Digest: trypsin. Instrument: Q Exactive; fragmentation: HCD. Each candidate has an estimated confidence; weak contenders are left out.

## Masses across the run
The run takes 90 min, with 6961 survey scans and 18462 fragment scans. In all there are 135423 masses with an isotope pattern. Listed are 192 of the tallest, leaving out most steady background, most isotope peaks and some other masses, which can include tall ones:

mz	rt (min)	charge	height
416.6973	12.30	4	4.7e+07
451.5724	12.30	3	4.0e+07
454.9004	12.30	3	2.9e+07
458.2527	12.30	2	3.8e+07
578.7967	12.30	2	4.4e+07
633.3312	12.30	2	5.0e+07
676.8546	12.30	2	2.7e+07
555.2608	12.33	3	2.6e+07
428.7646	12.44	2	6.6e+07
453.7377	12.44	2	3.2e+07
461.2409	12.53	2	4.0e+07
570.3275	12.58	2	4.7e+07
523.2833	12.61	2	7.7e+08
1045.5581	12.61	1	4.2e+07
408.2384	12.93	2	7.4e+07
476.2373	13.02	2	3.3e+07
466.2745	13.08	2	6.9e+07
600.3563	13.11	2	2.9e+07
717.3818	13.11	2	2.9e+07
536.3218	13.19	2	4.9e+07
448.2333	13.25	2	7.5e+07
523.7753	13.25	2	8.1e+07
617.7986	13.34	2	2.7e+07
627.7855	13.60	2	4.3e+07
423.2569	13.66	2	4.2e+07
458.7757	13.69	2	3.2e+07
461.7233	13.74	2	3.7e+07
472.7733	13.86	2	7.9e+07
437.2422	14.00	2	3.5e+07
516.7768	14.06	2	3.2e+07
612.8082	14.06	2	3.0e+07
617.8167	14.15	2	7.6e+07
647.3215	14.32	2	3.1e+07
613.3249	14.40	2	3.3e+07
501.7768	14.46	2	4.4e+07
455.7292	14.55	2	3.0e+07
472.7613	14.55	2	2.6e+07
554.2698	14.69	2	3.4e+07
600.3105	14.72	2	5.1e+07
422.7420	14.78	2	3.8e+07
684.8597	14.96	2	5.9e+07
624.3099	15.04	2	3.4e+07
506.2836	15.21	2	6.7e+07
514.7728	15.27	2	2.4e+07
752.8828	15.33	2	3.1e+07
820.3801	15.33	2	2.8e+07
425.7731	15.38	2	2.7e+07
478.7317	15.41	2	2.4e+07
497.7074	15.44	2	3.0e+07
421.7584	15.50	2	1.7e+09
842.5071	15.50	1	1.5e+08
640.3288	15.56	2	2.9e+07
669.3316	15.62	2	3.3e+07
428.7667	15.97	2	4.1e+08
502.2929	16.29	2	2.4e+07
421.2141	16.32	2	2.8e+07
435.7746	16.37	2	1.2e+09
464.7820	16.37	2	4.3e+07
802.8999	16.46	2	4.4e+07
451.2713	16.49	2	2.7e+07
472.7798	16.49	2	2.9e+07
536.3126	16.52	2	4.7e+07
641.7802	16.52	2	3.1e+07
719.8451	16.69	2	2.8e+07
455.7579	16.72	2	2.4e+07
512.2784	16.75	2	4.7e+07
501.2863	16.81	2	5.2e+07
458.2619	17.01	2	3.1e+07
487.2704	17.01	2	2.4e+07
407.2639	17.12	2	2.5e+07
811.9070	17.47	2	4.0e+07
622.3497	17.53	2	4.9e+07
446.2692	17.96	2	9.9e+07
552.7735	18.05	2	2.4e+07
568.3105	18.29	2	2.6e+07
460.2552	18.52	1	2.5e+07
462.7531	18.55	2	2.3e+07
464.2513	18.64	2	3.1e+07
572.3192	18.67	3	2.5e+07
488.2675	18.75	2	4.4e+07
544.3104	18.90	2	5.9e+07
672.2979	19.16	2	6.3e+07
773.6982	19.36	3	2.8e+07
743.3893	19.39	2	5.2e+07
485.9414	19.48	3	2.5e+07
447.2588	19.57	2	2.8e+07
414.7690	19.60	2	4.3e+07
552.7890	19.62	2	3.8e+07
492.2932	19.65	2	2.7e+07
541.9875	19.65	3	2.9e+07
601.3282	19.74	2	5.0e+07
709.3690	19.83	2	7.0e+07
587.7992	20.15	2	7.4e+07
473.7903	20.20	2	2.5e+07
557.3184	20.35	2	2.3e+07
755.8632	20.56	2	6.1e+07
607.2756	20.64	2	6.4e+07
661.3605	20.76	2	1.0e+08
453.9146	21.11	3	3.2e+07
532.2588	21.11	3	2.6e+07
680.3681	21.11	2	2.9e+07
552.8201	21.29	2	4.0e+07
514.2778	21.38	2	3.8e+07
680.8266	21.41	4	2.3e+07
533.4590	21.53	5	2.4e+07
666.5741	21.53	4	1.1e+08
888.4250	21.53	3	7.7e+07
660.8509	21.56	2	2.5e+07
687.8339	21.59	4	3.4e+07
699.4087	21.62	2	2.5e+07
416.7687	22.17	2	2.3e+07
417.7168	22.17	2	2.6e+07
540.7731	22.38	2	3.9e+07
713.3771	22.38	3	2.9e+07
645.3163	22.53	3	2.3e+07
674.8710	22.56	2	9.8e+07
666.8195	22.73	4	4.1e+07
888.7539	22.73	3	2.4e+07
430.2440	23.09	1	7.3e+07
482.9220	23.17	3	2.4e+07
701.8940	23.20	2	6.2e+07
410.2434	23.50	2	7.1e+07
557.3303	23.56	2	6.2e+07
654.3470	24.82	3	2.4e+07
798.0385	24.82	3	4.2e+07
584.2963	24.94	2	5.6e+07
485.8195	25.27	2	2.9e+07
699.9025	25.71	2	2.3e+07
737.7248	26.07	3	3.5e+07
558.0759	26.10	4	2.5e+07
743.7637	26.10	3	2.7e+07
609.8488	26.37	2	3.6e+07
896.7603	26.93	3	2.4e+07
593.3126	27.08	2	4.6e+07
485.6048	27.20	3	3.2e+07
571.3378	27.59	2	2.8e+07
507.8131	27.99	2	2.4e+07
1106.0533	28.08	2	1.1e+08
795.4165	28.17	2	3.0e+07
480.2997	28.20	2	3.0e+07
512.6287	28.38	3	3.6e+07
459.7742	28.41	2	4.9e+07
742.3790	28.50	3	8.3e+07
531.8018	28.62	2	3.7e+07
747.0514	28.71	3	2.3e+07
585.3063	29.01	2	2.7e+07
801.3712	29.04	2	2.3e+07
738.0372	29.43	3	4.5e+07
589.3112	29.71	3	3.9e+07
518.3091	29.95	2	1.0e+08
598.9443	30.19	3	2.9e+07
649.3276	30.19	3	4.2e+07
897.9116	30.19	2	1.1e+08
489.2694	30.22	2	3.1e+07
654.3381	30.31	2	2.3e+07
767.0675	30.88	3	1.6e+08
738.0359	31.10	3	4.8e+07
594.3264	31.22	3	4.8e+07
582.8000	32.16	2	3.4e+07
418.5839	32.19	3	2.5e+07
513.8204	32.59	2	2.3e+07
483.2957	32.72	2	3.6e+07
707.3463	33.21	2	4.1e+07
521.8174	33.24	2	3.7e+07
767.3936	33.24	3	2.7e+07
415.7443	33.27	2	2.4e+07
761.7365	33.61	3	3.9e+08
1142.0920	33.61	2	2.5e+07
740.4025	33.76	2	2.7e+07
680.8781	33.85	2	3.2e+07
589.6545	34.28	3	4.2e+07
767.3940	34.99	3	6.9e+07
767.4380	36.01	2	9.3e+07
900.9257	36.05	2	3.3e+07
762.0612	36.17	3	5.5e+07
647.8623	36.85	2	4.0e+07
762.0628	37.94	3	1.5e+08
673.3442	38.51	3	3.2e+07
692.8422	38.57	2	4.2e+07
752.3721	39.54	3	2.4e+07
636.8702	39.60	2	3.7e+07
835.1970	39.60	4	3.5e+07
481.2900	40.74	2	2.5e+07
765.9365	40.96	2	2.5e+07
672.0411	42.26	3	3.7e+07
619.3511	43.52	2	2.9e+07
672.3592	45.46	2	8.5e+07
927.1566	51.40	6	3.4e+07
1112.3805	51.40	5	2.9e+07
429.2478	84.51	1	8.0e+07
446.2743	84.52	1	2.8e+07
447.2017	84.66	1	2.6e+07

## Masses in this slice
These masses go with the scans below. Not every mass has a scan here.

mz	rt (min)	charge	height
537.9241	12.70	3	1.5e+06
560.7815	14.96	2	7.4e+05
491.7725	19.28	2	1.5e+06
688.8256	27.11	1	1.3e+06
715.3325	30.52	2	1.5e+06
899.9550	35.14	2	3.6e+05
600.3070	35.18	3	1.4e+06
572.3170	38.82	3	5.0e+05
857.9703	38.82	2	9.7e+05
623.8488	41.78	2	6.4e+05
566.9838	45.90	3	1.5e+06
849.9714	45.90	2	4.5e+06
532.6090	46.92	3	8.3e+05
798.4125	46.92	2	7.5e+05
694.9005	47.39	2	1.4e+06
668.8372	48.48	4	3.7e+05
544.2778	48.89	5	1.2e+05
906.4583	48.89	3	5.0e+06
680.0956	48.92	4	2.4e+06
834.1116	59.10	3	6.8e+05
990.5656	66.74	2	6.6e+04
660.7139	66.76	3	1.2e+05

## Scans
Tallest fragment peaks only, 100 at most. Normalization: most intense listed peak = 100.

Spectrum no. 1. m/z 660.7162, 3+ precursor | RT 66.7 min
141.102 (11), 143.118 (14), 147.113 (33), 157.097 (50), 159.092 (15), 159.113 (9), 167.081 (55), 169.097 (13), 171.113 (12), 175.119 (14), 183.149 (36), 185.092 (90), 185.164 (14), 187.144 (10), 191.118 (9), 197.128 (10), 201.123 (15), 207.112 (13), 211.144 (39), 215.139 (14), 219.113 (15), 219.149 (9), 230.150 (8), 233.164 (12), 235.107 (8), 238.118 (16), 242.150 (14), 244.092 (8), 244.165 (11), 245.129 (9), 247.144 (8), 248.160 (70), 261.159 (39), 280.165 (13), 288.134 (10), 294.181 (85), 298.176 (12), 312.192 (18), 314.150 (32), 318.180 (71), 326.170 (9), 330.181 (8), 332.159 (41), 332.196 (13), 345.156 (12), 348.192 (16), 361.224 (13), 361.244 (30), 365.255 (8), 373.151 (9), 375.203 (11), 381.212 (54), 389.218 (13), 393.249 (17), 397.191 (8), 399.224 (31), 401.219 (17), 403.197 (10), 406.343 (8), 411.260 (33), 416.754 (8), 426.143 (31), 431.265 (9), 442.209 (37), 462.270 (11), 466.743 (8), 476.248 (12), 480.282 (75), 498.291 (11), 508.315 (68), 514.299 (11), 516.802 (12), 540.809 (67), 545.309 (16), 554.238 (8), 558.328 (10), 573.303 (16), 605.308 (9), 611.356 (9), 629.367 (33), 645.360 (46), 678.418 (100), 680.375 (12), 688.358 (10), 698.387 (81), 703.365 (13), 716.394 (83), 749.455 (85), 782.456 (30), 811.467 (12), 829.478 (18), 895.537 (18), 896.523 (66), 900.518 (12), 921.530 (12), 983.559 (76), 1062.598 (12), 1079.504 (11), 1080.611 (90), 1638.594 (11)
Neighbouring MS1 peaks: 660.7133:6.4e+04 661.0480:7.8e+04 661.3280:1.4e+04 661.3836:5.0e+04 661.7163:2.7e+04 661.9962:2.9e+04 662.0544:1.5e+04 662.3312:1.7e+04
Candidates, best first:
1. SPITVFAIAPSFAGIFLTK (confident)
Labelled peaks:
y1 +K: 147.113
y2 +T: 248.160
y3 +L: 361.244
y4 +F: 508.315
y6 +GI: 678.418
y7 +A: 749.455
y8 +F: 896.523
y9 +S: 983.559
y10 +P: 1080.611
y10²⁺: 540.809
b2 +SP: 185.092
b3 +I: 298.176
b4 +T: 399.224
b5 +V: 498.291
b6 +F: 645.360
b7 +A: 716.394
b8 +I: 829.478
b9 +A: 900.518
y2-H2O: 230.150
y10-H2O: 1062.598
y15-H2O²⁺: 782.456
b2-H2O: 167.081
b3-H2O: 280.165
b4-H2O: 381.212
b5-H2O: 480.282
b7-H2O: 698.387
b8-H2O: 811.467
a2: 157.097
int. AP-CO: 141.102
int. GI-CO: 143.118
int. AP: 169.097
int. GI: 171.113
int. PI-CO: 183.149
int. IT-CO: 187.144
int. FA-CO: 191.118
int. IT-H2O: 197.128
int. TV: 201.123
int. SF-CO: 207.112
int. PI: 211.144
int. IT: 215.139
int. FA: 219.113
int. VF-CO: 219.149
int. IF-CO: 233.164
int. SF: 235.107
int. AGI: 242.150
int. VF: 247.144
int. IF: 261.159
int. PIT-H2O: 294.181
int. PIT: 312.192
int. PSF-H2O: 314.150
int. VFA: 318.180
int. TVF-H2O: 330.181
int. PSF: 332.159
int. FAI: 332.196
int. TVF: 348.192
int. FAGI: 389.218
int. APSF: 403.197
int. PITV: 411.260
int. VFAI: 431.265
int. PITVF: 558.328
int. PSFAGI: 573.303
int. PITVFA: 629.367

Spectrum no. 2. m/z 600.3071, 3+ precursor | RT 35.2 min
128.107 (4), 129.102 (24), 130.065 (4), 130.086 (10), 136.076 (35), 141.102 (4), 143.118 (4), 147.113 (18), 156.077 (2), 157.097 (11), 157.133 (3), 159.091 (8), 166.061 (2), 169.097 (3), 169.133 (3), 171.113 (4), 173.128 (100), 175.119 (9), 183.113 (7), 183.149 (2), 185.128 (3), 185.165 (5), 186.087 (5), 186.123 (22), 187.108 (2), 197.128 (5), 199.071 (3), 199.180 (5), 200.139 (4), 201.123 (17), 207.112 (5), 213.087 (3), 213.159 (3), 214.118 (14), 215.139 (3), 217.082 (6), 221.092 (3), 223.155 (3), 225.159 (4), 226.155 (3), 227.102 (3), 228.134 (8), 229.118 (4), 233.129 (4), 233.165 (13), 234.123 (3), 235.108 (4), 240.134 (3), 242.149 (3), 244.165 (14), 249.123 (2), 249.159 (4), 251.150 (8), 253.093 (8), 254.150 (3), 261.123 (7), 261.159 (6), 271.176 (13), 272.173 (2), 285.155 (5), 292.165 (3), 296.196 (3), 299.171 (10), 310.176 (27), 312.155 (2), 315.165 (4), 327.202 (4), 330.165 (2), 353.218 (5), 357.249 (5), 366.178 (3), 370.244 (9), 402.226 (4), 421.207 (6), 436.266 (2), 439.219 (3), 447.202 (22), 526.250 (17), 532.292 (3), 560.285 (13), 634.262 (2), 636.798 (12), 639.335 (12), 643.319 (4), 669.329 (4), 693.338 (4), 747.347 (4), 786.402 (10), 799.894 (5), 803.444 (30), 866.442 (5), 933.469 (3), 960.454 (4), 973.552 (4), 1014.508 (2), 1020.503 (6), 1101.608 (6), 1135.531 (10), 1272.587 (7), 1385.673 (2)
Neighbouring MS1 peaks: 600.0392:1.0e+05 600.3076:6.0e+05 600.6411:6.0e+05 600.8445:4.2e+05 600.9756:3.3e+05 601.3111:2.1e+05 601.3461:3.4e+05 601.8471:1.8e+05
Candidates, best first:
1. SLNVLHDSFFLSEYK (confident)
Labelled peaks:
y1 +K: 147.113
y2 +Y: 310.176
y3 +E: 439.219
y4 +S: 526.250
y5 +L: 639.335
y6 +F: 786.402
y7 +F: 933.469
y8 +S: 1020.503
y9 +D: 1135.531
y10 +H: 1272.587
y10²⁺: 636.798
y11 +L: 1385.673
y11²⁺: 693.338
y13²⁺ +NV: 799.894
b2 +SL: 201.123
b3 +N: 315.165
b8: 866.442
y1-H2O: 129.102
y1-NH3: 130.086
y2-H2O: 292.165
y3-H2O: 421.207
b2-H2O: 183.113
a2: 173.128
int. VL-CO: 185.165
int. NV-CO: 186.123
int. SE-H2O: 199.071
int. LN-CO: 200.139
int. SF-CO: 207.112
int. VL: 213.159
int. NV: 214.118
int. SE: 217.082
int. LH-CO: 223.155
int. LN: 228.134
int. FL-CO: 233.165
int. SF: 235.108
int. LH: 251.150
int. HD: 253.093
int. FL: 261.159
int. LSE-H2O: 312.155
int. LNV: 327.202
int. LSE: 330.165
int. LHD: 366.178
imm(Y): 136.076

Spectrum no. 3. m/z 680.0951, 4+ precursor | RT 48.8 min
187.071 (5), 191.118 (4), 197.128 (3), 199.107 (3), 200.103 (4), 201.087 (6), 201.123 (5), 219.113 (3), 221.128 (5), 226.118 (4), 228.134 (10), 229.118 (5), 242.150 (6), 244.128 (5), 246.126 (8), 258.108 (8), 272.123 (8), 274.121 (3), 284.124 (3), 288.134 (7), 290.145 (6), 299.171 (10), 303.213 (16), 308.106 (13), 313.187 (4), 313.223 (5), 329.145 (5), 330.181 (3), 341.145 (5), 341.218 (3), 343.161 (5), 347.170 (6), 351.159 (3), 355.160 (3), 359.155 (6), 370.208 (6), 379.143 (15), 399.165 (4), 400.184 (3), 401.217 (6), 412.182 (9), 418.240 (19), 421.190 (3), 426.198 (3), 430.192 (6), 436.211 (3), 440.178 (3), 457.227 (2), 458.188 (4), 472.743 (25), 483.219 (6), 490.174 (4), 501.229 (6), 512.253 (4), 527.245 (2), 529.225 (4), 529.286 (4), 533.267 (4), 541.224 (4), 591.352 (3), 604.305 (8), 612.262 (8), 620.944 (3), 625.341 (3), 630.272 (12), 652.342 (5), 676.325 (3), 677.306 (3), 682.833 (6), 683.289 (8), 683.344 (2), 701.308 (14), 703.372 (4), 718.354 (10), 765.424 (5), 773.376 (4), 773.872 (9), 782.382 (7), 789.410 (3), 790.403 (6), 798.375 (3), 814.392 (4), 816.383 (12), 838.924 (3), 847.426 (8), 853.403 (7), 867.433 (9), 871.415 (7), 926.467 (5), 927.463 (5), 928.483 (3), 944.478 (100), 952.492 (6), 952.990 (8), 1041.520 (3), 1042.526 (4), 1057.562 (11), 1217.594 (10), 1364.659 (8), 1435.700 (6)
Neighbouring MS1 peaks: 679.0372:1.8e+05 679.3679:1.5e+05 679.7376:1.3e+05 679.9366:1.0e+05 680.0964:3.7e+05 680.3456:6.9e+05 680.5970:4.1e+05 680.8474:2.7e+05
Candidates, best first:
1. TAADAAEAIGIGLQAFC(cam)IPGSVADDRK (confident)
Labelled peaks:
y2 +RK: 303.213
y3 +D: 418.240
y4 +D: 533.267
y5 +A: 604.305
y6 +V: 703.372
y7 +S: 790.403
y8 +G: 847.426
y9 +P: 944.478
y9²⁺: 472.743
y10 +I: 1057.562
y10²⁺: 529.286
y11 +C(cam): 1217.594
y12 +F: 1364.659
y12²⁺: 682.833
y13 +A: 1435.700
y13²⁺: 718.354
y14²⁺ +Q: 782.382
y15²⁺ +L: 838.924
y16²⁺ +G: 867.433
y18²⁺ +GI: 952.492
b3 +TAA: 244.128
b4 +D: 359.155
b5 +A: 430.192
b6 +A: 501.229
b7 +E: 630.272
b8 +A: 701.308
b9 +I: 814.392
b10 +G: 871.415
b12 +IG: 1041.520
y3-NH3: 401.217
y7-NH3: 773.376
y9-H2O: 926.467
y14-NH3²⁺: 773.872
b3-H2O: 226.118
b4-H2O: 341.145
b5-H2O: 412.182
b6-H2O: 483.219
b7-H2O: 612.262
b10-H2O: 853.403
int. AD: 187.071
int. AF-CO: 191.118
int. QA: 200.103
int. AE: 201.087
int. AF: 219.113
int. GIG: 228.134
int. LQ: 242.150
int. C(cam)I-CO: 246.126
int. AAD: 258.108
int. AAE: 272.123
int. C(cam)I: 274.121
int. GLQ: 299.171
int. FC(cam): 308.106
int. LQA: 313.187
int. AADA: 329.145
int. IGIG: 341.218
int. AAEA: 343.161
int. QAF: 347.170
int. GLQA: 370.208
int. AFC(cam): 379.143
int. FC(cam)I: 421.190
int. PGSVAD: 527.245
y9-H2O+i: 927.463
y18²⁺+i: 952.990

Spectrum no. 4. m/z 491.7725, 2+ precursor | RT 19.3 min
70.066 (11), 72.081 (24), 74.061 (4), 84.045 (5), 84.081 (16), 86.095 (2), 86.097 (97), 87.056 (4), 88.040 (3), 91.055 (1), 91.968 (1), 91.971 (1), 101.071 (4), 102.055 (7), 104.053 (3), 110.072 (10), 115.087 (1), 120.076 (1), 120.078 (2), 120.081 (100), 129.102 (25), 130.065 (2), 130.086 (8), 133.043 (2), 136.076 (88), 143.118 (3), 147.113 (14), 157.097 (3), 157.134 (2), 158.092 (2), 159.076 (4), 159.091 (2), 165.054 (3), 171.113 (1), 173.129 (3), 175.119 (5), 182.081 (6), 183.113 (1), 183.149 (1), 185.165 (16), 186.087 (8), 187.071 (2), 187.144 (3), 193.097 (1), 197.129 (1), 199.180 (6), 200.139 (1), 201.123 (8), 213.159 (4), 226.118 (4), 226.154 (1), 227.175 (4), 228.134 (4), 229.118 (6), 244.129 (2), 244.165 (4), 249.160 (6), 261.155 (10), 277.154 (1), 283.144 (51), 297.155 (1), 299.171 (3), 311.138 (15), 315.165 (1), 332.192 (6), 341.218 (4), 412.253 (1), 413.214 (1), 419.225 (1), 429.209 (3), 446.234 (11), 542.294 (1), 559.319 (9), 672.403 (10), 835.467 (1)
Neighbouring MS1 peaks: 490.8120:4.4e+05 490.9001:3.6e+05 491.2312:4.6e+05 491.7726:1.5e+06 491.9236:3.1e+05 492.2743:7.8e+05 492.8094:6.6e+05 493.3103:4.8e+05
Candidates, best first:
1. FYIINANK (confident)
Labelled peaks:
y1 +K: 147.113
y2 +N: 261.155
y3 +A: 332.192
y4 +N: 446.234
y5 +I: 559.319
y6 +I: 672.403
y7 +Y: 835.467
b2 +FY: 311.138
y1-H2O: 129.102
y1-NH3: 130.086
y2-NH3: 244.129
y3-NH3: 315.165
y4-NH3: 429.209
y5-NH3: 542.294
a2: 283.144
int. NA-CO: 158.092
int. NA: 186.087
int. II-CO: 199.180
int. IN-CO: 200.139
int. II: 227.175
int. IN: 228.134
int. YI-CO: 249.160
int. YI: 277.154
int. INA: 299.171
int. IIN: 341.218
int. IINA: 412.253
int. INAN: 413.214
imm(K-NH3): 84.081
imm(L/I): 86.097
imm(N): 87.056
imm(F): 120.081
imm(Y): 136.076

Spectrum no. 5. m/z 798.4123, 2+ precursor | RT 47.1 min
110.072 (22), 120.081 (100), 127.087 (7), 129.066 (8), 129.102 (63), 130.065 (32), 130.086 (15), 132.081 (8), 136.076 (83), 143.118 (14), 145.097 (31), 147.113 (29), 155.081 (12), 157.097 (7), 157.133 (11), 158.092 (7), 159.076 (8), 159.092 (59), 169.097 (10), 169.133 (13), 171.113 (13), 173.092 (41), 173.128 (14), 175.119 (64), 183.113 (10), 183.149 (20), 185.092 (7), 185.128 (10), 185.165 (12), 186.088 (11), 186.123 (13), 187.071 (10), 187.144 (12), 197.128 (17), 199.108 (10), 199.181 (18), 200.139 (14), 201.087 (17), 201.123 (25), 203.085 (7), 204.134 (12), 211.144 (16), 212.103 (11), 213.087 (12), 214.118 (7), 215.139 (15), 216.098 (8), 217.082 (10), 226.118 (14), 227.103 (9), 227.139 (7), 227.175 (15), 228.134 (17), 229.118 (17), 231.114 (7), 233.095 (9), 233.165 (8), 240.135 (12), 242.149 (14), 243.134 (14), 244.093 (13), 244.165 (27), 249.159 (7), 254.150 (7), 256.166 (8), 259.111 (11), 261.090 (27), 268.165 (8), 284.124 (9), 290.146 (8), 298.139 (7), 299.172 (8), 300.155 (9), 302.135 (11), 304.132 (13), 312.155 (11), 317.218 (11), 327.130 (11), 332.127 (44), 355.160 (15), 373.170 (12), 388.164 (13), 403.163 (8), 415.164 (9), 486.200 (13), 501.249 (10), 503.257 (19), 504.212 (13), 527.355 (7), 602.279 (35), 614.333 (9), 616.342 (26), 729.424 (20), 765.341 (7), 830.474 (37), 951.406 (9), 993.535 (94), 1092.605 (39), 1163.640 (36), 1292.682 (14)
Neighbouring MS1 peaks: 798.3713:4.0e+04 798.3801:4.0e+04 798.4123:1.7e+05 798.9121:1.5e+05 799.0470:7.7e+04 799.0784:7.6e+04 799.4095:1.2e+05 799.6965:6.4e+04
Candidates, best first:
1. TAMEAVYTLLNVDR (confident)
Labelled peaks:
y1 +R: 175.119
y2 +D: 290.146
y4 +NV: 503.257
y5 +L: 616.342
y6 +L: 729.424
y7 +T: 830.474
y8 +Y: 993.535
y9 +V: 1092.605
y10 +A: 1163.640
y11 +E: 1292.682
b2 +TA: 173.092
b3 +M: 304.132
b5 +EA: 504.212
y1-NH3: 158.092
b2-H2O: 155.081
b4-H2O: 415.164
b5-H2O: 486.200
a2: 145.097
int. EAV: 300.155
int. AME: 332.127
int. AMEA: 403.163
imm(Y): 136.076

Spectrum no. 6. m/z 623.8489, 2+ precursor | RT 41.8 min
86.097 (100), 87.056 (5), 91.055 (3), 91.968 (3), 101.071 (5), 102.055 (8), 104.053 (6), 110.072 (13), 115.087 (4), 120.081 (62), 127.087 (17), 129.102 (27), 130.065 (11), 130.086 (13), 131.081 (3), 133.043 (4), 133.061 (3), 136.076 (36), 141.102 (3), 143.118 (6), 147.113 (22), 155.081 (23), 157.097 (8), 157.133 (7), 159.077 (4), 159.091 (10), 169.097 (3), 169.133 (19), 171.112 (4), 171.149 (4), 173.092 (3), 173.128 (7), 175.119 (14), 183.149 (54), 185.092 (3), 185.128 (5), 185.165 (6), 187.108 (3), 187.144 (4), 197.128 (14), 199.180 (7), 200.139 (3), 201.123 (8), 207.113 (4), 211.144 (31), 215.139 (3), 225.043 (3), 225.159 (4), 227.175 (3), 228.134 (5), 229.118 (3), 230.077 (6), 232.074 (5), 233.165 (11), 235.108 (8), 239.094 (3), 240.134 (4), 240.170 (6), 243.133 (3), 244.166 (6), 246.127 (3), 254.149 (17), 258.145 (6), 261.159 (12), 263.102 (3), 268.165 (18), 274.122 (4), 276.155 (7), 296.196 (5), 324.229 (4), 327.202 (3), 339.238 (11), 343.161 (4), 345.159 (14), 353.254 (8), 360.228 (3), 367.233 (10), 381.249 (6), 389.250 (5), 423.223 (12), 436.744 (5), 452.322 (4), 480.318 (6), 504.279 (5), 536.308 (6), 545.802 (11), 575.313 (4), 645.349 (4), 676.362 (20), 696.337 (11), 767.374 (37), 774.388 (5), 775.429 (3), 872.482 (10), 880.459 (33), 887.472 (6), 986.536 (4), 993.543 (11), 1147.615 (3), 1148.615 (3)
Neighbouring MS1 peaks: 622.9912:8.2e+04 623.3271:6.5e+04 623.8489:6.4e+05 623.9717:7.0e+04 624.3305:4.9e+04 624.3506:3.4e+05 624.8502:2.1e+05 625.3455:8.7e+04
Candidates, best first:
1. VGPLLAC(cam)LFEK (confident)
Labelled peaks:
y1 +K: 147.113
y2 +E: 276.155
y3 +F: 423.223
y4 +L: 536.308
y5 +C(cam): 696.337
y6 +A: 767.374
y7 +L: 880.459
y8 +L: 993.543
y9²⁺ +P: 545.802
y10 +G: 1147.615
b2 +VG: 157.097
b3 +P: 254.149
b4 +L: 367.233
b5 +L: 480.318
y1-NH3: 130.086
y2-H2O: 258.145
a2: 129.102
a4: 339.238
a5: 452.322
int. GPL: 268.165
int. PLL: 324.229
int. LAC(cam): 345.159
int. GPLL: 381.249
imm(L/I): 86.097
imm(E): 102.055
imm(F): 120.081
imm(C(cam)): 133.043
y10+i: 1148.615

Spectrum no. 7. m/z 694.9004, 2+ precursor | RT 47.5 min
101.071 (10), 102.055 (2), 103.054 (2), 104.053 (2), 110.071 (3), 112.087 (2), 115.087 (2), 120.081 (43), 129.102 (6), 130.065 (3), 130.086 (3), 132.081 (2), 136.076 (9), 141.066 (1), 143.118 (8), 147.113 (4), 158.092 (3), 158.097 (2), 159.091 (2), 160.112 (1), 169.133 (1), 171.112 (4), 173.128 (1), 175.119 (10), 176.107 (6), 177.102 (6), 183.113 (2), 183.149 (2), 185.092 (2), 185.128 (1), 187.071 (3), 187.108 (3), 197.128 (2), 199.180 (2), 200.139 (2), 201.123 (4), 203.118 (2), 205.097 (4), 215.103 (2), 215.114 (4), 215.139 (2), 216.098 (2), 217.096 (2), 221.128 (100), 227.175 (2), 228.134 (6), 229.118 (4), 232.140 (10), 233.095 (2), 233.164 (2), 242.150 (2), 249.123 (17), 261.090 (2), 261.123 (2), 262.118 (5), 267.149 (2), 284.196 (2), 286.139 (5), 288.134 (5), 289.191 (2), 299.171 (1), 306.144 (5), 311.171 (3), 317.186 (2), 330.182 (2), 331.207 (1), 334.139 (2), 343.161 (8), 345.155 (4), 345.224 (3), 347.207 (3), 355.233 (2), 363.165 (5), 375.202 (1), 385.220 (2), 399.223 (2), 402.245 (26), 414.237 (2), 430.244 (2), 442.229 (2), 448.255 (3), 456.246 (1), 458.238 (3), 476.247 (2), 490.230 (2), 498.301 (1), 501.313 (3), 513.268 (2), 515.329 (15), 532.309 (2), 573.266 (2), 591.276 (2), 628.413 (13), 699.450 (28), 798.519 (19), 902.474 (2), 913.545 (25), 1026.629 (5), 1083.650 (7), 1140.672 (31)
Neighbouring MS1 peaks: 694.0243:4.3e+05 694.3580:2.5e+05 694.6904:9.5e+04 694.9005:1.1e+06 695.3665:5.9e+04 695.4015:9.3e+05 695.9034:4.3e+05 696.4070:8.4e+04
Candidates, best first:
1. TFGGLDVALIGIGR (tentative)
2. TFGGLDVALLGIGR (tentative)
3. TFGGLDVAILGIGR (doubtful)
I/L variants: identical fragment masses.
Labelled peaks (first sequence):
y1 +R: 175.119
y2 +G: 232.140
y3 +I: 345.224
y4 +G: 402.245
y5 +I: 515.329
y6 +L: 628.413
y7 +A: 699.450
y8 +V: 798.519
y9 +D: 913.545
y10 +L: 1026.629
y11 +G: 1083.650
y12 +G: 1140.672
b2 +TF: 249.123
b3 +G: 306.144
b4 +G: 363.165
b5 +L: 476.247
b6 +D: 591.276
y1-NH3: 158.092
y2-NH3: 215.114
y4-NH3: 385.220
y5-NH3: 498.301
b3-H2O: 288.134
b4-H2O: 345.155
b5-H2O: 458.238
b6-H2O: 573.266
a2: 221.128
a5: 448.255
int. GL-CO: 143.118
int. GL: 171.112
int. FG-CO: 177.102
int. AL: 185.128
int. DV-CO: 187.108
int. LI-CO: 199.180
int. LD-CO: 201.123
int. FG: 205.097
int. DV: 215.103
int. LI: 227.175
int. GGL: 228.134
int. LD: 229.118
int. FGG: 262.118
int. VAL: 284.196
int. GLD: 286.139
int. GGLD: 343.161
int. ALIG: 355.233
int. FGGL: 375.202
int. LDVA: 399.223
imm(R-NH3): 112.087
imm(F): 120.081

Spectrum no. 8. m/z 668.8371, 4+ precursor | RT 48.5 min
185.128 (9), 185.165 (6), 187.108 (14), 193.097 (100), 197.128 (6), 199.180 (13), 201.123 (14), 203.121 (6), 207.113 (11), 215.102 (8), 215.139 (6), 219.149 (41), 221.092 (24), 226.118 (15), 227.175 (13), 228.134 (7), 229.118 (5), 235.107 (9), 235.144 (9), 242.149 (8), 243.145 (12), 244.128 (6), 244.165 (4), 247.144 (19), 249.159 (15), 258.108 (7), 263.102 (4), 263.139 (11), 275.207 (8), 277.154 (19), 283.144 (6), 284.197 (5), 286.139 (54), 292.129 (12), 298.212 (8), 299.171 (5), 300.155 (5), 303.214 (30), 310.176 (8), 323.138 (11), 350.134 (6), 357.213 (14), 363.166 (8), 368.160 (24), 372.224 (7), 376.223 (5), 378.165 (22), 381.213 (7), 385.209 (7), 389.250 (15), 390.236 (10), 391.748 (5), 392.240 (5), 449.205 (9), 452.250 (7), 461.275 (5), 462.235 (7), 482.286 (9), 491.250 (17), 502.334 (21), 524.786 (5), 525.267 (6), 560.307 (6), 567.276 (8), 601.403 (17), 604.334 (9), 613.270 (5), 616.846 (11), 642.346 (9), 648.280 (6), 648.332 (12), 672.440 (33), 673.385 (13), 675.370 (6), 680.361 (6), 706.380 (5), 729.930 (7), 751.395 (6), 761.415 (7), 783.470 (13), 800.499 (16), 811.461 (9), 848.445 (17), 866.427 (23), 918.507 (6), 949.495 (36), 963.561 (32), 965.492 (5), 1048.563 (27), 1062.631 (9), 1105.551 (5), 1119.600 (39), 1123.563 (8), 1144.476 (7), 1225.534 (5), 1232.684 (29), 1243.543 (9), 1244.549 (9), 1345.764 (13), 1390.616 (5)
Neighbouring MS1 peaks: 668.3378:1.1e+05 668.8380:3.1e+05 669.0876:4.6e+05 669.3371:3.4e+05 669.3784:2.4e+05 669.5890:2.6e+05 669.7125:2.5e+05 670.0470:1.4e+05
Candidates, best first:
1. GYFVMSDKWFDSFVYQAVINKK (confident)
Labelled peaks:
y2 +KK: 275.207
y3 +N: 389.250
y4 +I: 502.334
y5 +V: 601.403
y6 +A: 672.440
y7 +Q: 800.499
y8 +Y: 963.561
y8²⁺: 482.286
y9 +V: 1062.631
y12²⁺ +DSF: 706.380
b2 +GY: 221.092
b3 +F: 368.160
y3-NH3: 372.224
y7-NH3: 783.470
y7-NH3²⁺: 392.240
b10-NH3: 1244.549
a2: 193.097
int. AVI: 284.197
int. QAV: 299.171
int. FDS: 350.134
int. YQA: 363.166
int. DSFV: 449.205
int. VYQA: 462.235
Probable second peptide in the scan: VADVYIVIAITSITEDKR, charge 3, m/z 669.38; its peaks: b3 286.139, y2 303.214, b4 385.209, y5 648.332, y6 761.415, y7 848.445, y8 949.495, y12 1345.764

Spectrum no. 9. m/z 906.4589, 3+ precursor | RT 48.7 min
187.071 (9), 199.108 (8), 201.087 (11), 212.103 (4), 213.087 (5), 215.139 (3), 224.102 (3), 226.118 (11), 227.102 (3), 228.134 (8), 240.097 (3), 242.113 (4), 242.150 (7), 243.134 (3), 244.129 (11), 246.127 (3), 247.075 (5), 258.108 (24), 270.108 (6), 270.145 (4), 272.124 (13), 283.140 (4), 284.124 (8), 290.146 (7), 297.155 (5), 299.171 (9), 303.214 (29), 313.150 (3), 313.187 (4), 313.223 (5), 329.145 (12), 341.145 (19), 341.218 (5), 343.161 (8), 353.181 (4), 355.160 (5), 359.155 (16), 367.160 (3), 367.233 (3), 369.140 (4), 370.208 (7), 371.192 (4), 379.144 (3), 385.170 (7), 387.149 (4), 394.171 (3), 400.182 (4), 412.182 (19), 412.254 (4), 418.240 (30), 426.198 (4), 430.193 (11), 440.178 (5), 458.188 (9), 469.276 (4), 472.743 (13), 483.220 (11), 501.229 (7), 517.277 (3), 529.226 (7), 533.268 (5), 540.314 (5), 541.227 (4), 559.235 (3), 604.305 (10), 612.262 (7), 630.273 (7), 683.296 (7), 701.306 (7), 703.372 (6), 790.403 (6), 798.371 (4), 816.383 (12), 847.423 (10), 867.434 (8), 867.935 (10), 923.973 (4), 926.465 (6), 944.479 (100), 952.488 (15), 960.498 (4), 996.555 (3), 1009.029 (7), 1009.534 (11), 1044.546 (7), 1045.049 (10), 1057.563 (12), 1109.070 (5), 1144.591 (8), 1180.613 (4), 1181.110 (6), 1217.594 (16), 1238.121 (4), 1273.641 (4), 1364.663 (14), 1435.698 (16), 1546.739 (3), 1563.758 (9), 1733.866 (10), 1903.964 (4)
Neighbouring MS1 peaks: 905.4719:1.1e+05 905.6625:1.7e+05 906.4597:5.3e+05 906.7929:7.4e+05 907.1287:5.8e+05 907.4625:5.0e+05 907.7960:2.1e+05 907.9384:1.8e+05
The same neutral mass as scan 3, in a different charge state and at about the same time. Recurring here: that scan's y9, y9²⁺, y10, y11, y12, y13, y16²⁺ and y18²⁺.
Candidates, best first:
1. TAADAAEAIGIGLQAFC(cam)IPGSVADDRK (confident)
Labelled peaks:
y2 +RK: 303.214
y3 +D: 418.240
y4 +D: 533.268
y5 +A: 604.305
y6 +V: 703.372
y7 +S: 790.403
y8 +G: 847.423
y9 +P: 944.479
y9²⁺: 472.743
y10 +I: 1057.563
y11 +C(cam): 1217.594
y12 +F: 1364.663
y13 +A: 1435.698
y14 +Q: 1563.758
y16 +GL: 1733.866
y16²⁺: 867.434
y17²⁺ +I: 923.973
y18 +G: 1903.964
y18²⁺: 952.488
y19²⁺ +I: 1009.029
y20²⁺ +A: 1044.546
y21²⁺ +E: 1109.070
y22²⁺ +A: 1144.591
b3 +TAA: 244.129
b4 +D: 359.155
b5 +A: 430.193
b6 +A: 501.229
b7 +E: 630.273
b8 +A: 701.306
y9-H2O: 926.465
y14-NH3: 1546.739
b3-H2O: 226.118
b4-H2O: 341.145
b5-H2O: 412.182
b6-H2O: 483.220
b7-H2O: 612.262
b8-H2O: 683.296
int. AD: 187.071
int. AE: 201.087
int. PGS-H2O: 224.102
int. GIG: 228.134
int. PGS: 242.113
int. LQ: 242.150
int. AAD: 258.108
int. AAE: 272.124
int. GLQ: 299.171
int. LQA: 313.187
int. AADA: 329.145
int. IGIG: 341.218
int. AAEA: 343.161
int. GLQA: 370.208
int. EAIG: 371.192
int. AFC(cam): 379.144
int. DAAE: 387.149
int. IGLQ: 412.254
y16²⁺+i: 867.935
y19²⁺+i: 1009.534
y20²⁺+i: 1045.049

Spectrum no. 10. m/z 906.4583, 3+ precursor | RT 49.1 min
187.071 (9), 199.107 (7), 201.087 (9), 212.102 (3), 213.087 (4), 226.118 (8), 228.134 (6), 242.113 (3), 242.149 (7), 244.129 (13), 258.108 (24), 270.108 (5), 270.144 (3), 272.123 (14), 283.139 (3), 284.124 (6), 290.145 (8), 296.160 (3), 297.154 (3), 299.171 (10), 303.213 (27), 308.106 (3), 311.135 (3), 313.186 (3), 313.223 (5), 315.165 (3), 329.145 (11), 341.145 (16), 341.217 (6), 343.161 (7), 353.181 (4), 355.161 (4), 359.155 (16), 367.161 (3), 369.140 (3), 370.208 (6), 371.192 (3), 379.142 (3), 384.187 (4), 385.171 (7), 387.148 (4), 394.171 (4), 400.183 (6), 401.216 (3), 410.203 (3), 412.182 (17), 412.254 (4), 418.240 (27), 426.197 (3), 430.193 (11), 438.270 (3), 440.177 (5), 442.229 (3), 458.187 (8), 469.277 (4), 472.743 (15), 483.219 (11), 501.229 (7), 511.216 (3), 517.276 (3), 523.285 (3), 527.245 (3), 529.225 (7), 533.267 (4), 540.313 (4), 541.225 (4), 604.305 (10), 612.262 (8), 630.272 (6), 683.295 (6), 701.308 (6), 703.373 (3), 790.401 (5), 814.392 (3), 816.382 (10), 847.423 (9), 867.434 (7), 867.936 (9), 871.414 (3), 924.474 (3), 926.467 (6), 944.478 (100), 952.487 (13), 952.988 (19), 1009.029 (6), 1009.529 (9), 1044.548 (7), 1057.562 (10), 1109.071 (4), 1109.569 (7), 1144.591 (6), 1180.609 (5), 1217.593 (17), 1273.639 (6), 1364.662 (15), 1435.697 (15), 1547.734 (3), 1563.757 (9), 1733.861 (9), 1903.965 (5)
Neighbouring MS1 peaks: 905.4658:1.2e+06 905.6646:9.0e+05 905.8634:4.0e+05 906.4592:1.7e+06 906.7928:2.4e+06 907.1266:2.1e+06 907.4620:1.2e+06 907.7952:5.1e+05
Same neutral mass as scan 3, in a different charge state and at about the same time. Shared peaks include that scan's y9, y9²⁺, y10, y11, y12, y13, y16²⁺ and y18²⁺.
Candidates, best first:
1. TAADAAEAIGIGLQAFC(cam)IPGSVADDRK (confident)
Labelled peaks:
y2 +RK: 303.213
y3 +D: 418.240
y4 +D: 533.267
y5 +A: 604.305
y6 +V: 703.373
y7 +S: 790.401
y8 +G: 847.423
y9 +P: 944.478
y9²⁺: 472.743
y10 +I: 1057.562
y11 +C(cam): 1217.593
y12 +F: 1364.662
y13 +A: 1435.697
y14 +Q: 1563.757
y16 +GL: 1733.861
y16²⁺: 867.434
y18 +GI: 1903.965
y18²⁺: 952.487
y19²⁺ +I: 1009.029
y20²⁺ +A: 1044.548
y21²⁺ +E: 1109.071
y22²⁺ +A: 1144.591
b3 +TAA: 244.129
b4 +D: 359.155
b5 +A: 430.193
b6 +A: 501.229
b7 +E: 630.272
b8 +A: 701.308
b9 +I: 814.392
b10 +G: 871.414
y3-NH3: 401.216
y9-H2O: 926.467
b3-H2O: 226.118
b4-H2O: 341.145
b5-H2O: 412.182
b6-H2O: 483.219
b7-H2O: 612.262
b8-H2O: 683.295
int. AD: 187.071
int. AE: 201.087
int. GIG: 228.134
int. PGS: 242.113
int. LQ: 242.149
int. AAD: 258.108
int. AAE: 272.123
int. GLQ: 299.171
int. FC(cam): 308.106
int. LQA: 313.186
int. GSVA: 315.165
int. AADA: 329.145
int. IGIG: 341.217
int. AAEA: 343.161
int. GLQA: 370.208
int. EAIG: 371.192
int. AFC(cam): 379.142
int. DAAE: 387.148
int. IGLQ: 412.254
int. PGSVAD: 527.245
y16²⁺+i: 867.936
y18²⁺+i: 952.988
y19²⁺+i: 1009.529
y21²⁺+i: 1109.569

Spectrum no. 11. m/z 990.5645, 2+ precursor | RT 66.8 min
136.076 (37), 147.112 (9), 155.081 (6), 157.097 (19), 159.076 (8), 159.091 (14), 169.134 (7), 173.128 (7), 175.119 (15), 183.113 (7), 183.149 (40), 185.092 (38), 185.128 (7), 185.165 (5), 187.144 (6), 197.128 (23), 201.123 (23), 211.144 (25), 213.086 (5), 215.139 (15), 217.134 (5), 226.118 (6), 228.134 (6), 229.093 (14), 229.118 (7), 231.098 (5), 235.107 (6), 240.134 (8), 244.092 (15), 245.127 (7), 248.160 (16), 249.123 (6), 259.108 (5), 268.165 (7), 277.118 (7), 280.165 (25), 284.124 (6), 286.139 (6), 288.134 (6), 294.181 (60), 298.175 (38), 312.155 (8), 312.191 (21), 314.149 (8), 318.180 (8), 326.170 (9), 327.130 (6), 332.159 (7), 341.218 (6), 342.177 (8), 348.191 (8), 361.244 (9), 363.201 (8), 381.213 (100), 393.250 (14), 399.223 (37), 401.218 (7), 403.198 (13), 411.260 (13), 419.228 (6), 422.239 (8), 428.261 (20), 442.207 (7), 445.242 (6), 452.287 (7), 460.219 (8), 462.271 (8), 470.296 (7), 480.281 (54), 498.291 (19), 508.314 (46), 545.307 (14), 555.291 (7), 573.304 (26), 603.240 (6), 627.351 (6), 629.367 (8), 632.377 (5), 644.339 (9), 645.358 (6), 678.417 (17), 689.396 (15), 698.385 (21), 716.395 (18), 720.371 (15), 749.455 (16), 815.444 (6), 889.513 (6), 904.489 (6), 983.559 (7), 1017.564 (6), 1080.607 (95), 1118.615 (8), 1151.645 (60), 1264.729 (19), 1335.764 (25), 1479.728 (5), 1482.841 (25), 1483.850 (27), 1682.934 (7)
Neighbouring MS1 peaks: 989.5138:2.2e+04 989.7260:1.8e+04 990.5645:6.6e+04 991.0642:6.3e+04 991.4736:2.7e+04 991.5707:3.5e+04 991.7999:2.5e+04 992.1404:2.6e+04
The same neutral mass as scan 1, at another charge and at about the same time. Shared peaks include scan 1's y1, y2, y3, y4, y6, y7, y9 and y10.
Candidates, best first:
1. SPITVFAIAPSFAGIFLTK (confident)
Labelled peaks:
y1 +K: 147.112
y2 +T: 248.160
y3 +L: 361.244
y4 +F: 508.314
y6 +GI: 678.417
y7 +A: 749.455
y9 +SF: 983.559
y10 +P: 1080.607
y11 +A: 1151.645
y12 +I: 1264.729
y13 +A: 1335.764
y14 +F: 1482.841
b2 +SP: 185.092
b3 +I: 298.175
b4 +T: 399.223
b5 +V: 498.291
b6 +F: 645.358
b7 +A: 716.395
y17-H2O²⁺: 889.513
b3-H2O: 280.165
b4-H2O: 381.213
b5-H2O: 480.281
b6-H2O: 627.351
b7-H2O: 698.385
a2: 157.097
a5: 470.296
int. TV-CO: 173.128
int. TV-H2O: 183.113
int. PI-CO: 183.149
int. AI: 185.128
int. IT-CO: 187.144
int. IT-H2O: 197.128
int. TV: 201.123
int. PI: 211.144
int. IT: 215.139
int. SF: 235.107
int. PIT-H2O: 294.181
int. PIT: 312.191
int. PSF-H2O: 314.149
int. VFA: 318.180
int. PSF: 332.159
int. TVF: 348.191
int. APSF: 403.198
int. PITV: 411.260
int. TVFA: 419.228
int. PSFAG: 460.219
int. PSFAGI: 573.304
int. PITVFA: 629.367
y14+i: 1483.850

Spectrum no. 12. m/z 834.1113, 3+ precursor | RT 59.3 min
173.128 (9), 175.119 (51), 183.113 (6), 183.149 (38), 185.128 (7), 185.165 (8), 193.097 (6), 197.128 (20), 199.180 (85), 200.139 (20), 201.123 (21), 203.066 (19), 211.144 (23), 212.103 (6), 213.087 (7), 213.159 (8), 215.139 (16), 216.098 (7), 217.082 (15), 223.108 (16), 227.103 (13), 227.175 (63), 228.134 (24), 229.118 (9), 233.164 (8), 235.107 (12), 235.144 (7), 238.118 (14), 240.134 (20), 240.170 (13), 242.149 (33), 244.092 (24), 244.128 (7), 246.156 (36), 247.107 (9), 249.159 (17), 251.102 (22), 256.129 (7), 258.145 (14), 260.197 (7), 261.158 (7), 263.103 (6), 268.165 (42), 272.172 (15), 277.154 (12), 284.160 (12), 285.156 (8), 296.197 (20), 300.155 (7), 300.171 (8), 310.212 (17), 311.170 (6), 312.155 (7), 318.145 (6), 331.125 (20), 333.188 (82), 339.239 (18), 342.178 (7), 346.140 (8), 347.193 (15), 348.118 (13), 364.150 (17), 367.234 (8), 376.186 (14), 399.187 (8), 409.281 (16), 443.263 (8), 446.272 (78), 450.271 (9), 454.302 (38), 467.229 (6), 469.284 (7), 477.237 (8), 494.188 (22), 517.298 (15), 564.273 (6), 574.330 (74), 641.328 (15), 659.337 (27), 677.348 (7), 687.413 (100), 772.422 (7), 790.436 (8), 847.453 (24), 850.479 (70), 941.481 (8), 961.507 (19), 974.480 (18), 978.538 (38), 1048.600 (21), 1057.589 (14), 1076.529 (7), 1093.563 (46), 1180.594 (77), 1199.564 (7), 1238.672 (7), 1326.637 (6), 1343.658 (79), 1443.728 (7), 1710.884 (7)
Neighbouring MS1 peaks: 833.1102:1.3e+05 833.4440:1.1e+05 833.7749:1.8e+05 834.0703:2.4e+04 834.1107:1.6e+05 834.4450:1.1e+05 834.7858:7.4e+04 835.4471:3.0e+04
Candidates, best first:
1. ILFDTSIGPLVYSDQYLQLSAR selected as M+1 (confident)
Labelled peaks:
y1 +R: 175.119
y2 +A: 246.156
y3 +S: 333.188
y4 +L: 446.272
y5 +Q: 574.330
y6 +L: 687.413
y7 +Y: 850.479
y8 +Q: 978.538
y9 +D: 1093.563
y10 +S: 1180.594
y11 +Y: 1343.658
b2 +IL: 227.175
b6: 677.348
b7 +I: 790.436
b8 +G: 847.453
b10 +PL: 1057.589
y8-NH3: 961.507
y9-NH3: 1076.529
y11-NH3: 1326.637
b6-H2O: 659.337
b7-H2O: 772.422
a2: 199.180
int. SI-CO: 173.128
int. SI-H2O: 183.113
int. PL-CO: 183.149
int. LV-CO: 185.165
int. SI: 201.123
int. SD: 203.066
int. PL: 211.144
int. LV: 213.159
int. DQ-CO: 216.098
int. DT: 217.082
int. YS-CO: 223.108
int. LF-CO: 233.164
int. FD-CO: 235.107
int. SIG-H2O: 240.134
int. LQ: 242.149
int. DQ: 244.092
int. YL-CO: 249.159
int. YS: 251.102
int. SIG: 258.145
int. LF: 261.158
int. FD: 263.103
int. IGP: 268.165
int. YL: 277.154
int. PLV: 310.212
int. SDQ: 331.125
int. FDT-H2O: 346.140
int. FDT: 364.150
int. GPLV: 367.234
int. LFD: 376.186
int. LFDT: 477.237
int. YSDQ: 494.188

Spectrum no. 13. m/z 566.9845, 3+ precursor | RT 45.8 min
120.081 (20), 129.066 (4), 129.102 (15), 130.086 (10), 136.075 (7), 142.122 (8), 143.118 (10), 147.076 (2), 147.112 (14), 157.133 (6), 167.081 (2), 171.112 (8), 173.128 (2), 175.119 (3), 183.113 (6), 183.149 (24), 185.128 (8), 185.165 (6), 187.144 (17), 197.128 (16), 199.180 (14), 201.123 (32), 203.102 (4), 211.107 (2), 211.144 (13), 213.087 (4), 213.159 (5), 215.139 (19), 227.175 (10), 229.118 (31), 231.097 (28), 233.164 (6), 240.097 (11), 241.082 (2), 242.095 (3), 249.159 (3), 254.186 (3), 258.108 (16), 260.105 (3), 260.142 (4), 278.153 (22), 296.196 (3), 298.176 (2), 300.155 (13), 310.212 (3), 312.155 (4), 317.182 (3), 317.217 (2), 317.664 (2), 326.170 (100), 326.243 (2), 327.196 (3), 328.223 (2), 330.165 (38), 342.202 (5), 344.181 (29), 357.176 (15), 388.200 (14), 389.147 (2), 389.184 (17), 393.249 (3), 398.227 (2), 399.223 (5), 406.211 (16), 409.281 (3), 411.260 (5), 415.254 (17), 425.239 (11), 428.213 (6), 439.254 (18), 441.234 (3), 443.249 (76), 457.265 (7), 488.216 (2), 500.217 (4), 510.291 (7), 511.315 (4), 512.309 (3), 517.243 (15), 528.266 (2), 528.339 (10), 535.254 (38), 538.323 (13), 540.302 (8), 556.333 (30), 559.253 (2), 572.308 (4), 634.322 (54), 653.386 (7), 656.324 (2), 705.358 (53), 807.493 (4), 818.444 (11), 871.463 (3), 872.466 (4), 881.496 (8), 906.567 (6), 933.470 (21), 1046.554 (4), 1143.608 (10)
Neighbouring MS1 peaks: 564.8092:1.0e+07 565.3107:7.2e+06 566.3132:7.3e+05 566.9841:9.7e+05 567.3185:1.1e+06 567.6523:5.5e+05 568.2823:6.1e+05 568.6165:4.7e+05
Candidates, best first:
1. ITEVIPLDLAVEQMK (confident)
Labelled peaks:
y1 +K: 147.112
y2 +M: 278.153
y3 +Q: 406.211
y4 +E: 535.254
y5 +V: 634.322
y5²⁺: 317.664
y6 +A: 705.358
y7 +L: 818.444
y8 +D: 933.470
y9 +L: 1046.554
y10 +P: 1143.608
y10²⁺: 572.308
b2 +IT: 215.139
b3 +E: 344.181
b4 +V: 443.249
b5 +I: 556.333
b6 +P: 653.386
b8 +LD: 881.496
y1-H2O: 129.102
y1-NH3: 130.086
y2-H2O: 260.142
y3-H2O: 388.200
y3-NH3: 389.184
y4-H2O: 517.243
b2-H2O: 197.128
b3-H2O: 326.170
b4-H2O: 425.239
b5-H2O: 538.323
a2: 187.144
a4: 415.254
a5: 528.339
int. AV-CO: 143.118
int. LA-CO: 157.133
int. AV: 171.112
int. IP-CO: 183.149
int. LA: 185.128
int. VI-CO: 185.165
int. EV-CO: 201.123
int. TE-CO: 203.102
int. EV-H2O: 211.107
int. IP: 211.144
int. TE-H2O: 213.087
int. VI: 213.159
int. EV: 229.118
int. TE: 231.097
int. EQ-H2O: 240.097
int. EQ: 258.108
int. QM: 260.105
int. DLA: 300.155
int. VIP: 310.212
int. TEV-H2O: 312.155
int. TEV: 330.165
int. EVI: 342.202
int. VEQ: 357.176
int. EQM: 389.147
int. DLAV: 399.223
int. AVEQ: 428.213
int. EVIP: 439.254
int. VEQM: 488.216
int. PLDLA: 510.291

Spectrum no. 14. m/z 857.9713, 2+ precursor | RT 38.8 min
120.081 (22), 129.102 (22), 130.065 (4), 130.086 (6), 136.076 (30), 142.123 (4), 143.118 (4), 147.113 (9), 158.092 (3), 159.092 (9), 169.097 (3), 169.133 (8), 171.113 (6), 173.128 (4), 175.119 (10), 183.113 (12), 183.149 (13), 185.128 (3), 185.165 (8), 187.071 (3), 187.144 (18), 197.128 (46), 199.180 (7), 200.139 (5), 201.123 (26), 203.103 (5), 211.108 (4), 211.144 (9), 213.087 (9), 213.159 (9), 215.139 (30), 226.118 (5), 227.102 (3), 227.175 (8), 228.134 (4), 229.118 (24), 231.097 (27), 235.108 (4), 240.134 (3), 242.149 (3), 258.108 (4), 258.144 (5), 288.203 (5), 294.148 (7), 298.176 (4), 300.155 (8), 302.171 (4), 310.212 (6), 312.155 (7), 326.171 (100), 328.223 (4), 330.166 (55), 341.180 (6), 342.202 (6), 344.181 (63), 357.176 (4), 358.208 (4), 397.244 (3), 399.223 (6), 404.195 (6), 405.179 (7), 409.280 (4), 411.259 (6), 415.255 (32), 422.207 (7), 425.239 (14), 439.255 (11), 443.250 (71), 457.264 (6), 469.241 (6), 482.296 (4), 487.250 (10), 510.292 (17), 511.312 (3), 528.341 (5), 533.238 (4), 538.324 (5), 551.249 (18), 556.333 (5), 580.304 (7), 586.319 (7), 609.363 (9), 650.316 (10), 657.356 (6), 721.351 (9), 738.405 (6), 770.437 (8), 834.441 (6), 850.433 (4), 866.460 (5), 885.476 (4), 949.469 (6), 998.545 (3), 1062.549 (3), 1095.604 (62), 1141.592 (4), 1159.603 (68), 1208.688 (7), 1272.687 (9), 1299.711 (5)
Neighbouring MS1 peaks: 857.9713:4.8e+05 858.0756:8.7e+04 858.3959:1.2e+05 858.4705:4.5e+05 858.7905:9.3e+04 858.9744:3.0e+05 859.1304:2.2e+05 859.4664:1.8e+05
Relative to scan 13, this peptide measures about 16.00 Da heavier. The peaks in common include that scan's b2, b3, b4, b5 and y1. Moved by the same mass: scan 13's y2 to 294.148, y3 to 422.207, y4 to 551.249, y5 to 650.316, y6 to 721.351.
Candidates, best first:
1. ITEVIPLDLAVEQM(ox)K (confident)
Labelled peaks:
y1 +K: 147.113
y2 +M(ox): 294.148
y3 +Q: 422.207
y4 +E: 551.249
y5 +V: 650.316
y6 +A: 721.351
y7 +L: 834.441
y8 +D: 949.469
y9 +L: 1062.549
y10 +P: 1159.603
y10²⁺: 580.304
y11 +I: 1272.687
b2 +IT: 215.139
b3 +E: 344.181
b4 +V: 443.250
b5 +I: 556.333
y1-H2O: 129.102
y1-NH3: 130.086
y3-CH4SO: 358.208
y3-H2O: 404.195
y3-NH3: 405.179
y4-CH4SO: 487.250
y4-H2O: 533.238
y5-CH4SO: 586.319
y6-CH4SO: 657.356
y7-CH4SO: 770.437
y9-CH4SO: 998.545
y10-CH4SO: 1095.604
y10-H2O: 1141.592
y11-CH4SO: 1208.688
b2-H2O: 197.128
b3-H2O: 326.171
b4-H2O: 425.239
b5-H2O: 538.324
a2: 187.144
a4: 415.255
a5: 528.341
int. AV-CO: 143.118
int. AV: 171.113
int. IP-CO: 183.149
int. LA: 185.128
int. VI-CO: 185.165
int. EV-CO: 201.123
int. TE-CO: 203.103
int. EV-H2O: 211.108
int. IP: 211.144
int. TE-H2O: 213.087
int. VI: 213.159
int. EV: 229.118
int. TE: 231.097
int. EQ: 258.108
int. DLA: 300.155
int. VIP: 310.212
int. TEV-H2O: 312.155
int. TEV: 330.166
int. EVI: 342.202
int. VEQ: 357.176
int. DLAV: 399.223
int. EVIP: 439.255
int. PLDLA: 510.292
int. PLDLAV: 609.363

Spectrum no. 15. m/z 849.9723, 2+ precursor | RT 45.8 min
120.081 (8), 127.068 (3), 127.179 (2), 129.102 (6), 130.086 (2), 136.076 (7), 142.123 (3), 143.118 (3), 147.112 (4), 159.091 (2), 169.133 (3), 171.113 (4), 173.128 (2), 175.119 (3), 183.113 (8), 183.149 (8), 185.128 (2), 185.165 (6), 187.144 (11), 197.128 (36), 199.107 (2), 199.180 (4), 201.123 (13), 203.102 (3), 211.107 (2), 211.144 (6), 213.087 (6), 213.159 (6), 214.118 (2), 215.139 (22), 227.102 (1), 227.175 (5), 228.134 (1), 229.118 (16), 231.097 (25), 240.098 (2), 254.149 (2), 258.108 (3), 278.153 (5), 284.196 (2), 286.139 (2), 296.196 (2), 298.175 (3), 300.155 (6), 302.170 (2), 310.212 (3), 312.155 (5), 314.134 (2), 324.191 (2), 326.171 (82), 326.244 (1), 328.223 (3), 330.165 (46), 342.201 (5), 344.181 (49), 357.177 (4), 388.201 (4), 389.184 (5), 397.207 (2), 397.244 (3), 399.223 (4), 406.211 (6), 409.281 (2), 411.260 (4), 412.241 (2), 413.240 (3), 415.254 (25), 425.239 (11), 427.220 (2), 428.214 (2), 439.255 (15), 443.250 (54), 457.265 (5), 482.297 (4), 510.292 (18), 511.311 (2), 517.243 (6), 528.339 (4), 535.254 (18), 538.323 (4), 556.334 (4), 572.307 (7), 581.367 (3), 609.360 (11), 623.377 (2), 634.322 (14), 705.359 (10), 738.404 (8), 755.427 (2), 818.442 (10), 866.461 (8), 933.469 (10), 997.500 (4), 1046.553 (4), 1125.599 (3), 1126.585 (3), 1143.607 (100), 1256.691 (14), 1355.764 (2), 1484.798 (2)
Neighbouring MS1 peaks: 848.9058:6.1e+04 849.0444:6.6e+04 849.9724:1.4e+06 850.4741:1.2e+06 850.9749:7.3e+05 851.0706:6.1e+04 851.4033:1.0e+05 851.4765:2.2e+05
Same neutral mass as scan 13, at another charge and at about the same time. Shared peaks include scan 13's y4, y5, y6, y7, y8, y9, y10 and y10²⁺.
Candidates, best first:
1. ITEVIPLDLAVEQMK (confident)
Labelled peaks:
y1 +K: 147.112
y2 +M: 278.153
y3 +Q: 406.211
y4 +E: 535.254
y5 +V: 634.322
y6 +A: 705.359
y7 +L: 818.442
y8 +D: 933.469
y9 +L: 1046.553
y10 +P: 1143.607
y10²⁺: 572.307
y11 +I: 1256.691
y12 +V: 1355.764
y13 +E: 1484.798
b2 +IT: 215.139
b3 +E: 344.181
b4 +V: 443.250
b5 +I: 556.334
y1-H2O: 129.102
y1-NH3: 130.086
y3-H2O: 388.201
y3-NH3: 389.184
y4-H2O: 517.243
y10-H2O: 1125.599
y10-NH3: 1126.585
b2-H2O: 197.128
b3-H2O: 326.171
b4-H2O: 425.239
b5-H2O: 538.323
a2: 187.144
a4: 415.254
a5: 528.339
int. AV-CO: 143.118
int. AV: 171.113
int. IP-CO: 183.149
int. LA: 185.128
int. VI-CO: 185.165
int. EV-CO: 201.123
int. TE-CO: 203.102
int. EV-H2O: 211.107
int. IP: 211.144
int. TE-H2O: 213.087
int. VI: 213.159
int. EV: 229.118
int. TE: 231.097
int. EQ-H2O: 240.098
int. EQ: 258.108
int. LAV: 284.196
int. DLA: 300.155
int. VIP: 310.212
int. TEV-H2O: 312.155
int. EVI-H2O: 324.191
int. TEV: 330.165
int. EVI: 342.201
int. VEQ: 357.177
int. DLAV: 399.223
int. LDLA: 413.240
int. AVEQ: 428.214
int. EVIP: 439.255
int. PLDLA: 510.292
int. PLDLAV: 609.360

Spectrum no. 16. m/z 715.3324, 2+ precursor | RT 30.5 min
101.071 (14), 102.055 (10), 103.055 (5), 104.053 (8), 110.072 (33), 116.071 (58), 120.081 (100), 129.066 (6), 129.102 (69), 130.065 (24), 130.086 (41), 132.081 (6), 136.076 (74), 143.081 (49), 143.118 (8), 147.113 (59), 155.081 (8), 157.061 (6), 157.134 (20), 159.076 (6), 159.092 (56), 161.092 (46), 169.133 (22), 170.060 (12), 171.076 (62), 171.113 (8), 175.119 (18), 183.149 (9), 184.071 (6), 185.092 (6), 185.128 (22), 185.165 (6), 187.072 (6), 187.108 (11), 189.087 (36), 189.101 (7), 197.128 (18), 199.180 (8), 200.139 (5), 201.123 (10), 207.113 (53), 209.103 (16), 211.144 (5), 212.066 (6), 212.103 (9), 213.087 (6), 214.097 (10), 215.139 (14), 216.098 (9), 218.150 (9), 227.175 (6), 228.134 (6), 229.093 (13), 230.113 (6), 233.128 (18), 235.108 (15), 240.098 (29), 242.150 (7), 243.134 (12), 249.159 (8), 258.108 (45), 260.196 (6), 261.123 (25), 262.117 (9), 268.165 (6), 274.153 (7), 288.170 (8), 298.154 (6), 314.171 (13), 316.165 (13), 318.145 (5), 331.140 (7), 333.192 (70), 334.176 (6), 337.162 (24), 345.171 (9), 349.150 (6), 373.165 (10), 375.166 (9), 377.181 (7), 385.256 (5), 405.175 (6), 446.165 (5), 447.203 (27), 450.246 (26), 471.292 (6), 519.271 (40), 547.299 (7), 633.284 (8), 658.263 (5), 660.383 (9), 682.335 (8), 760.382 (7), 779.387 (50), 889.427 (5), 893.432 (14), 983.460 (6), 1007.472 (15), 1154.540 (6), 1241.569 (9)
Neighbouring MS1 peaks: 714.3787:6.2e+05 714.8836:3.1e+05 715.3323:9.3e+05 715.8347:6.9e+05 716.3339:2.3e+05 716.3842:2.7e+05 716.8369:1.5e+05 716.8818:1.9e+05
Candidates, best first:
1. STSFNNPYWWK (confident)
Labelled peaks:
y1 +K: 147.113
y2 +W: 333.192
y3 +W: 519.271
y4 +Y: 682.335
y5 +P: 779.387
y6 +N: 893.432
y7 +N: 1007.472
y8 +F: 1154.540
y9 +S: 1241.569
b2 +ST: 189.087
y1-H2O: 129.102
y1-NH3: 130.086
y2-NH3: 316.165
b2-H2O: 171.076
b3-H2O: 258.108
b4-H2O: 405.175
a2: 161.092
int. SF-CO: 207.113
int. NP: 212.103
int. NN: 229.093
int. PY-CO: 233.128
int. SF: 235.108
int. PY: 261.123
int. FN: 262.117
int. SFN-H2O: 331.140
int. WW-CO: 345.171
int. SFN: 349.150
int. WW: 373.165
int. NPY: 375.166
int. PYW: 447.203
int. PYWW: 633.284
imm(F): 120.081
imm(Y): 136.076
imm(W): 159.092

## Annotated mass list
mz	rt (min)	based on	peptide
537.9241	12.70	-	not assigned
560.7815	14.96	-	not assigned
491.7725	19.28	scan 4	FYIINANK
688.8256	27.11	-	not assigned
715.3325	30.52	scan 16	STSFNNPYWWK
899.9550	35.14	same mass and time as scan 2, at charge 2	SLNVLHDSFFLSEYK
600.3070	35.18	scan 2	SLNVLHDSFFLSEYK
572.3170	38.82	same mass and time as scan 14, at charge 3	ITEVIPLDLAVEQM(ox)K
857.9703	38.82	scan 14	ITEVIPLDLAVEQM(ox)K
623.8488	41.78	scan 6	VGPLLAC(cam)LFEK
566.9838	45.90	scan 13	ITEVIPLDLAVEQMK
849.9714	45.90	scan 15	ITEVIPLDLAVEQMK
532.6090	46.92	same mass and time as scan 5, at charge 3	TAMEAVYTLLNVDR
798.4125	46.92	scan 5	TAMEAVYTLLNVDR
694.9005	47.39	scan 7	TFGGLDVALIGIGR (I or L uncertain)
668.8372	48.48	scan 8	GYFVMSDKWFDSFVYQAVINKK
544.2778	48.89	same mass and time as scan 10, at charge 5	TAADAAEAIGIGLQAFC(cam)IPGSVADDRK
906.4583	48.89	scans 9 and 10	TAADAAEAIGIGLQAFC(cam)IPGSVADDRK
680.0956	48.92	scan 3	TAADAAEAIGIGLQAFC(cam)IPGSVADDRK
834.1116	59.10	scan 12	ILFDTSIGPLVYSDQYLQLSAR selected as M+1
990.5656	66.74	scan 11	SPITVFAIAPSFAGIFLTK
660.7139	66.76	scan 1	SPITVFAIAPSFAGIFLTK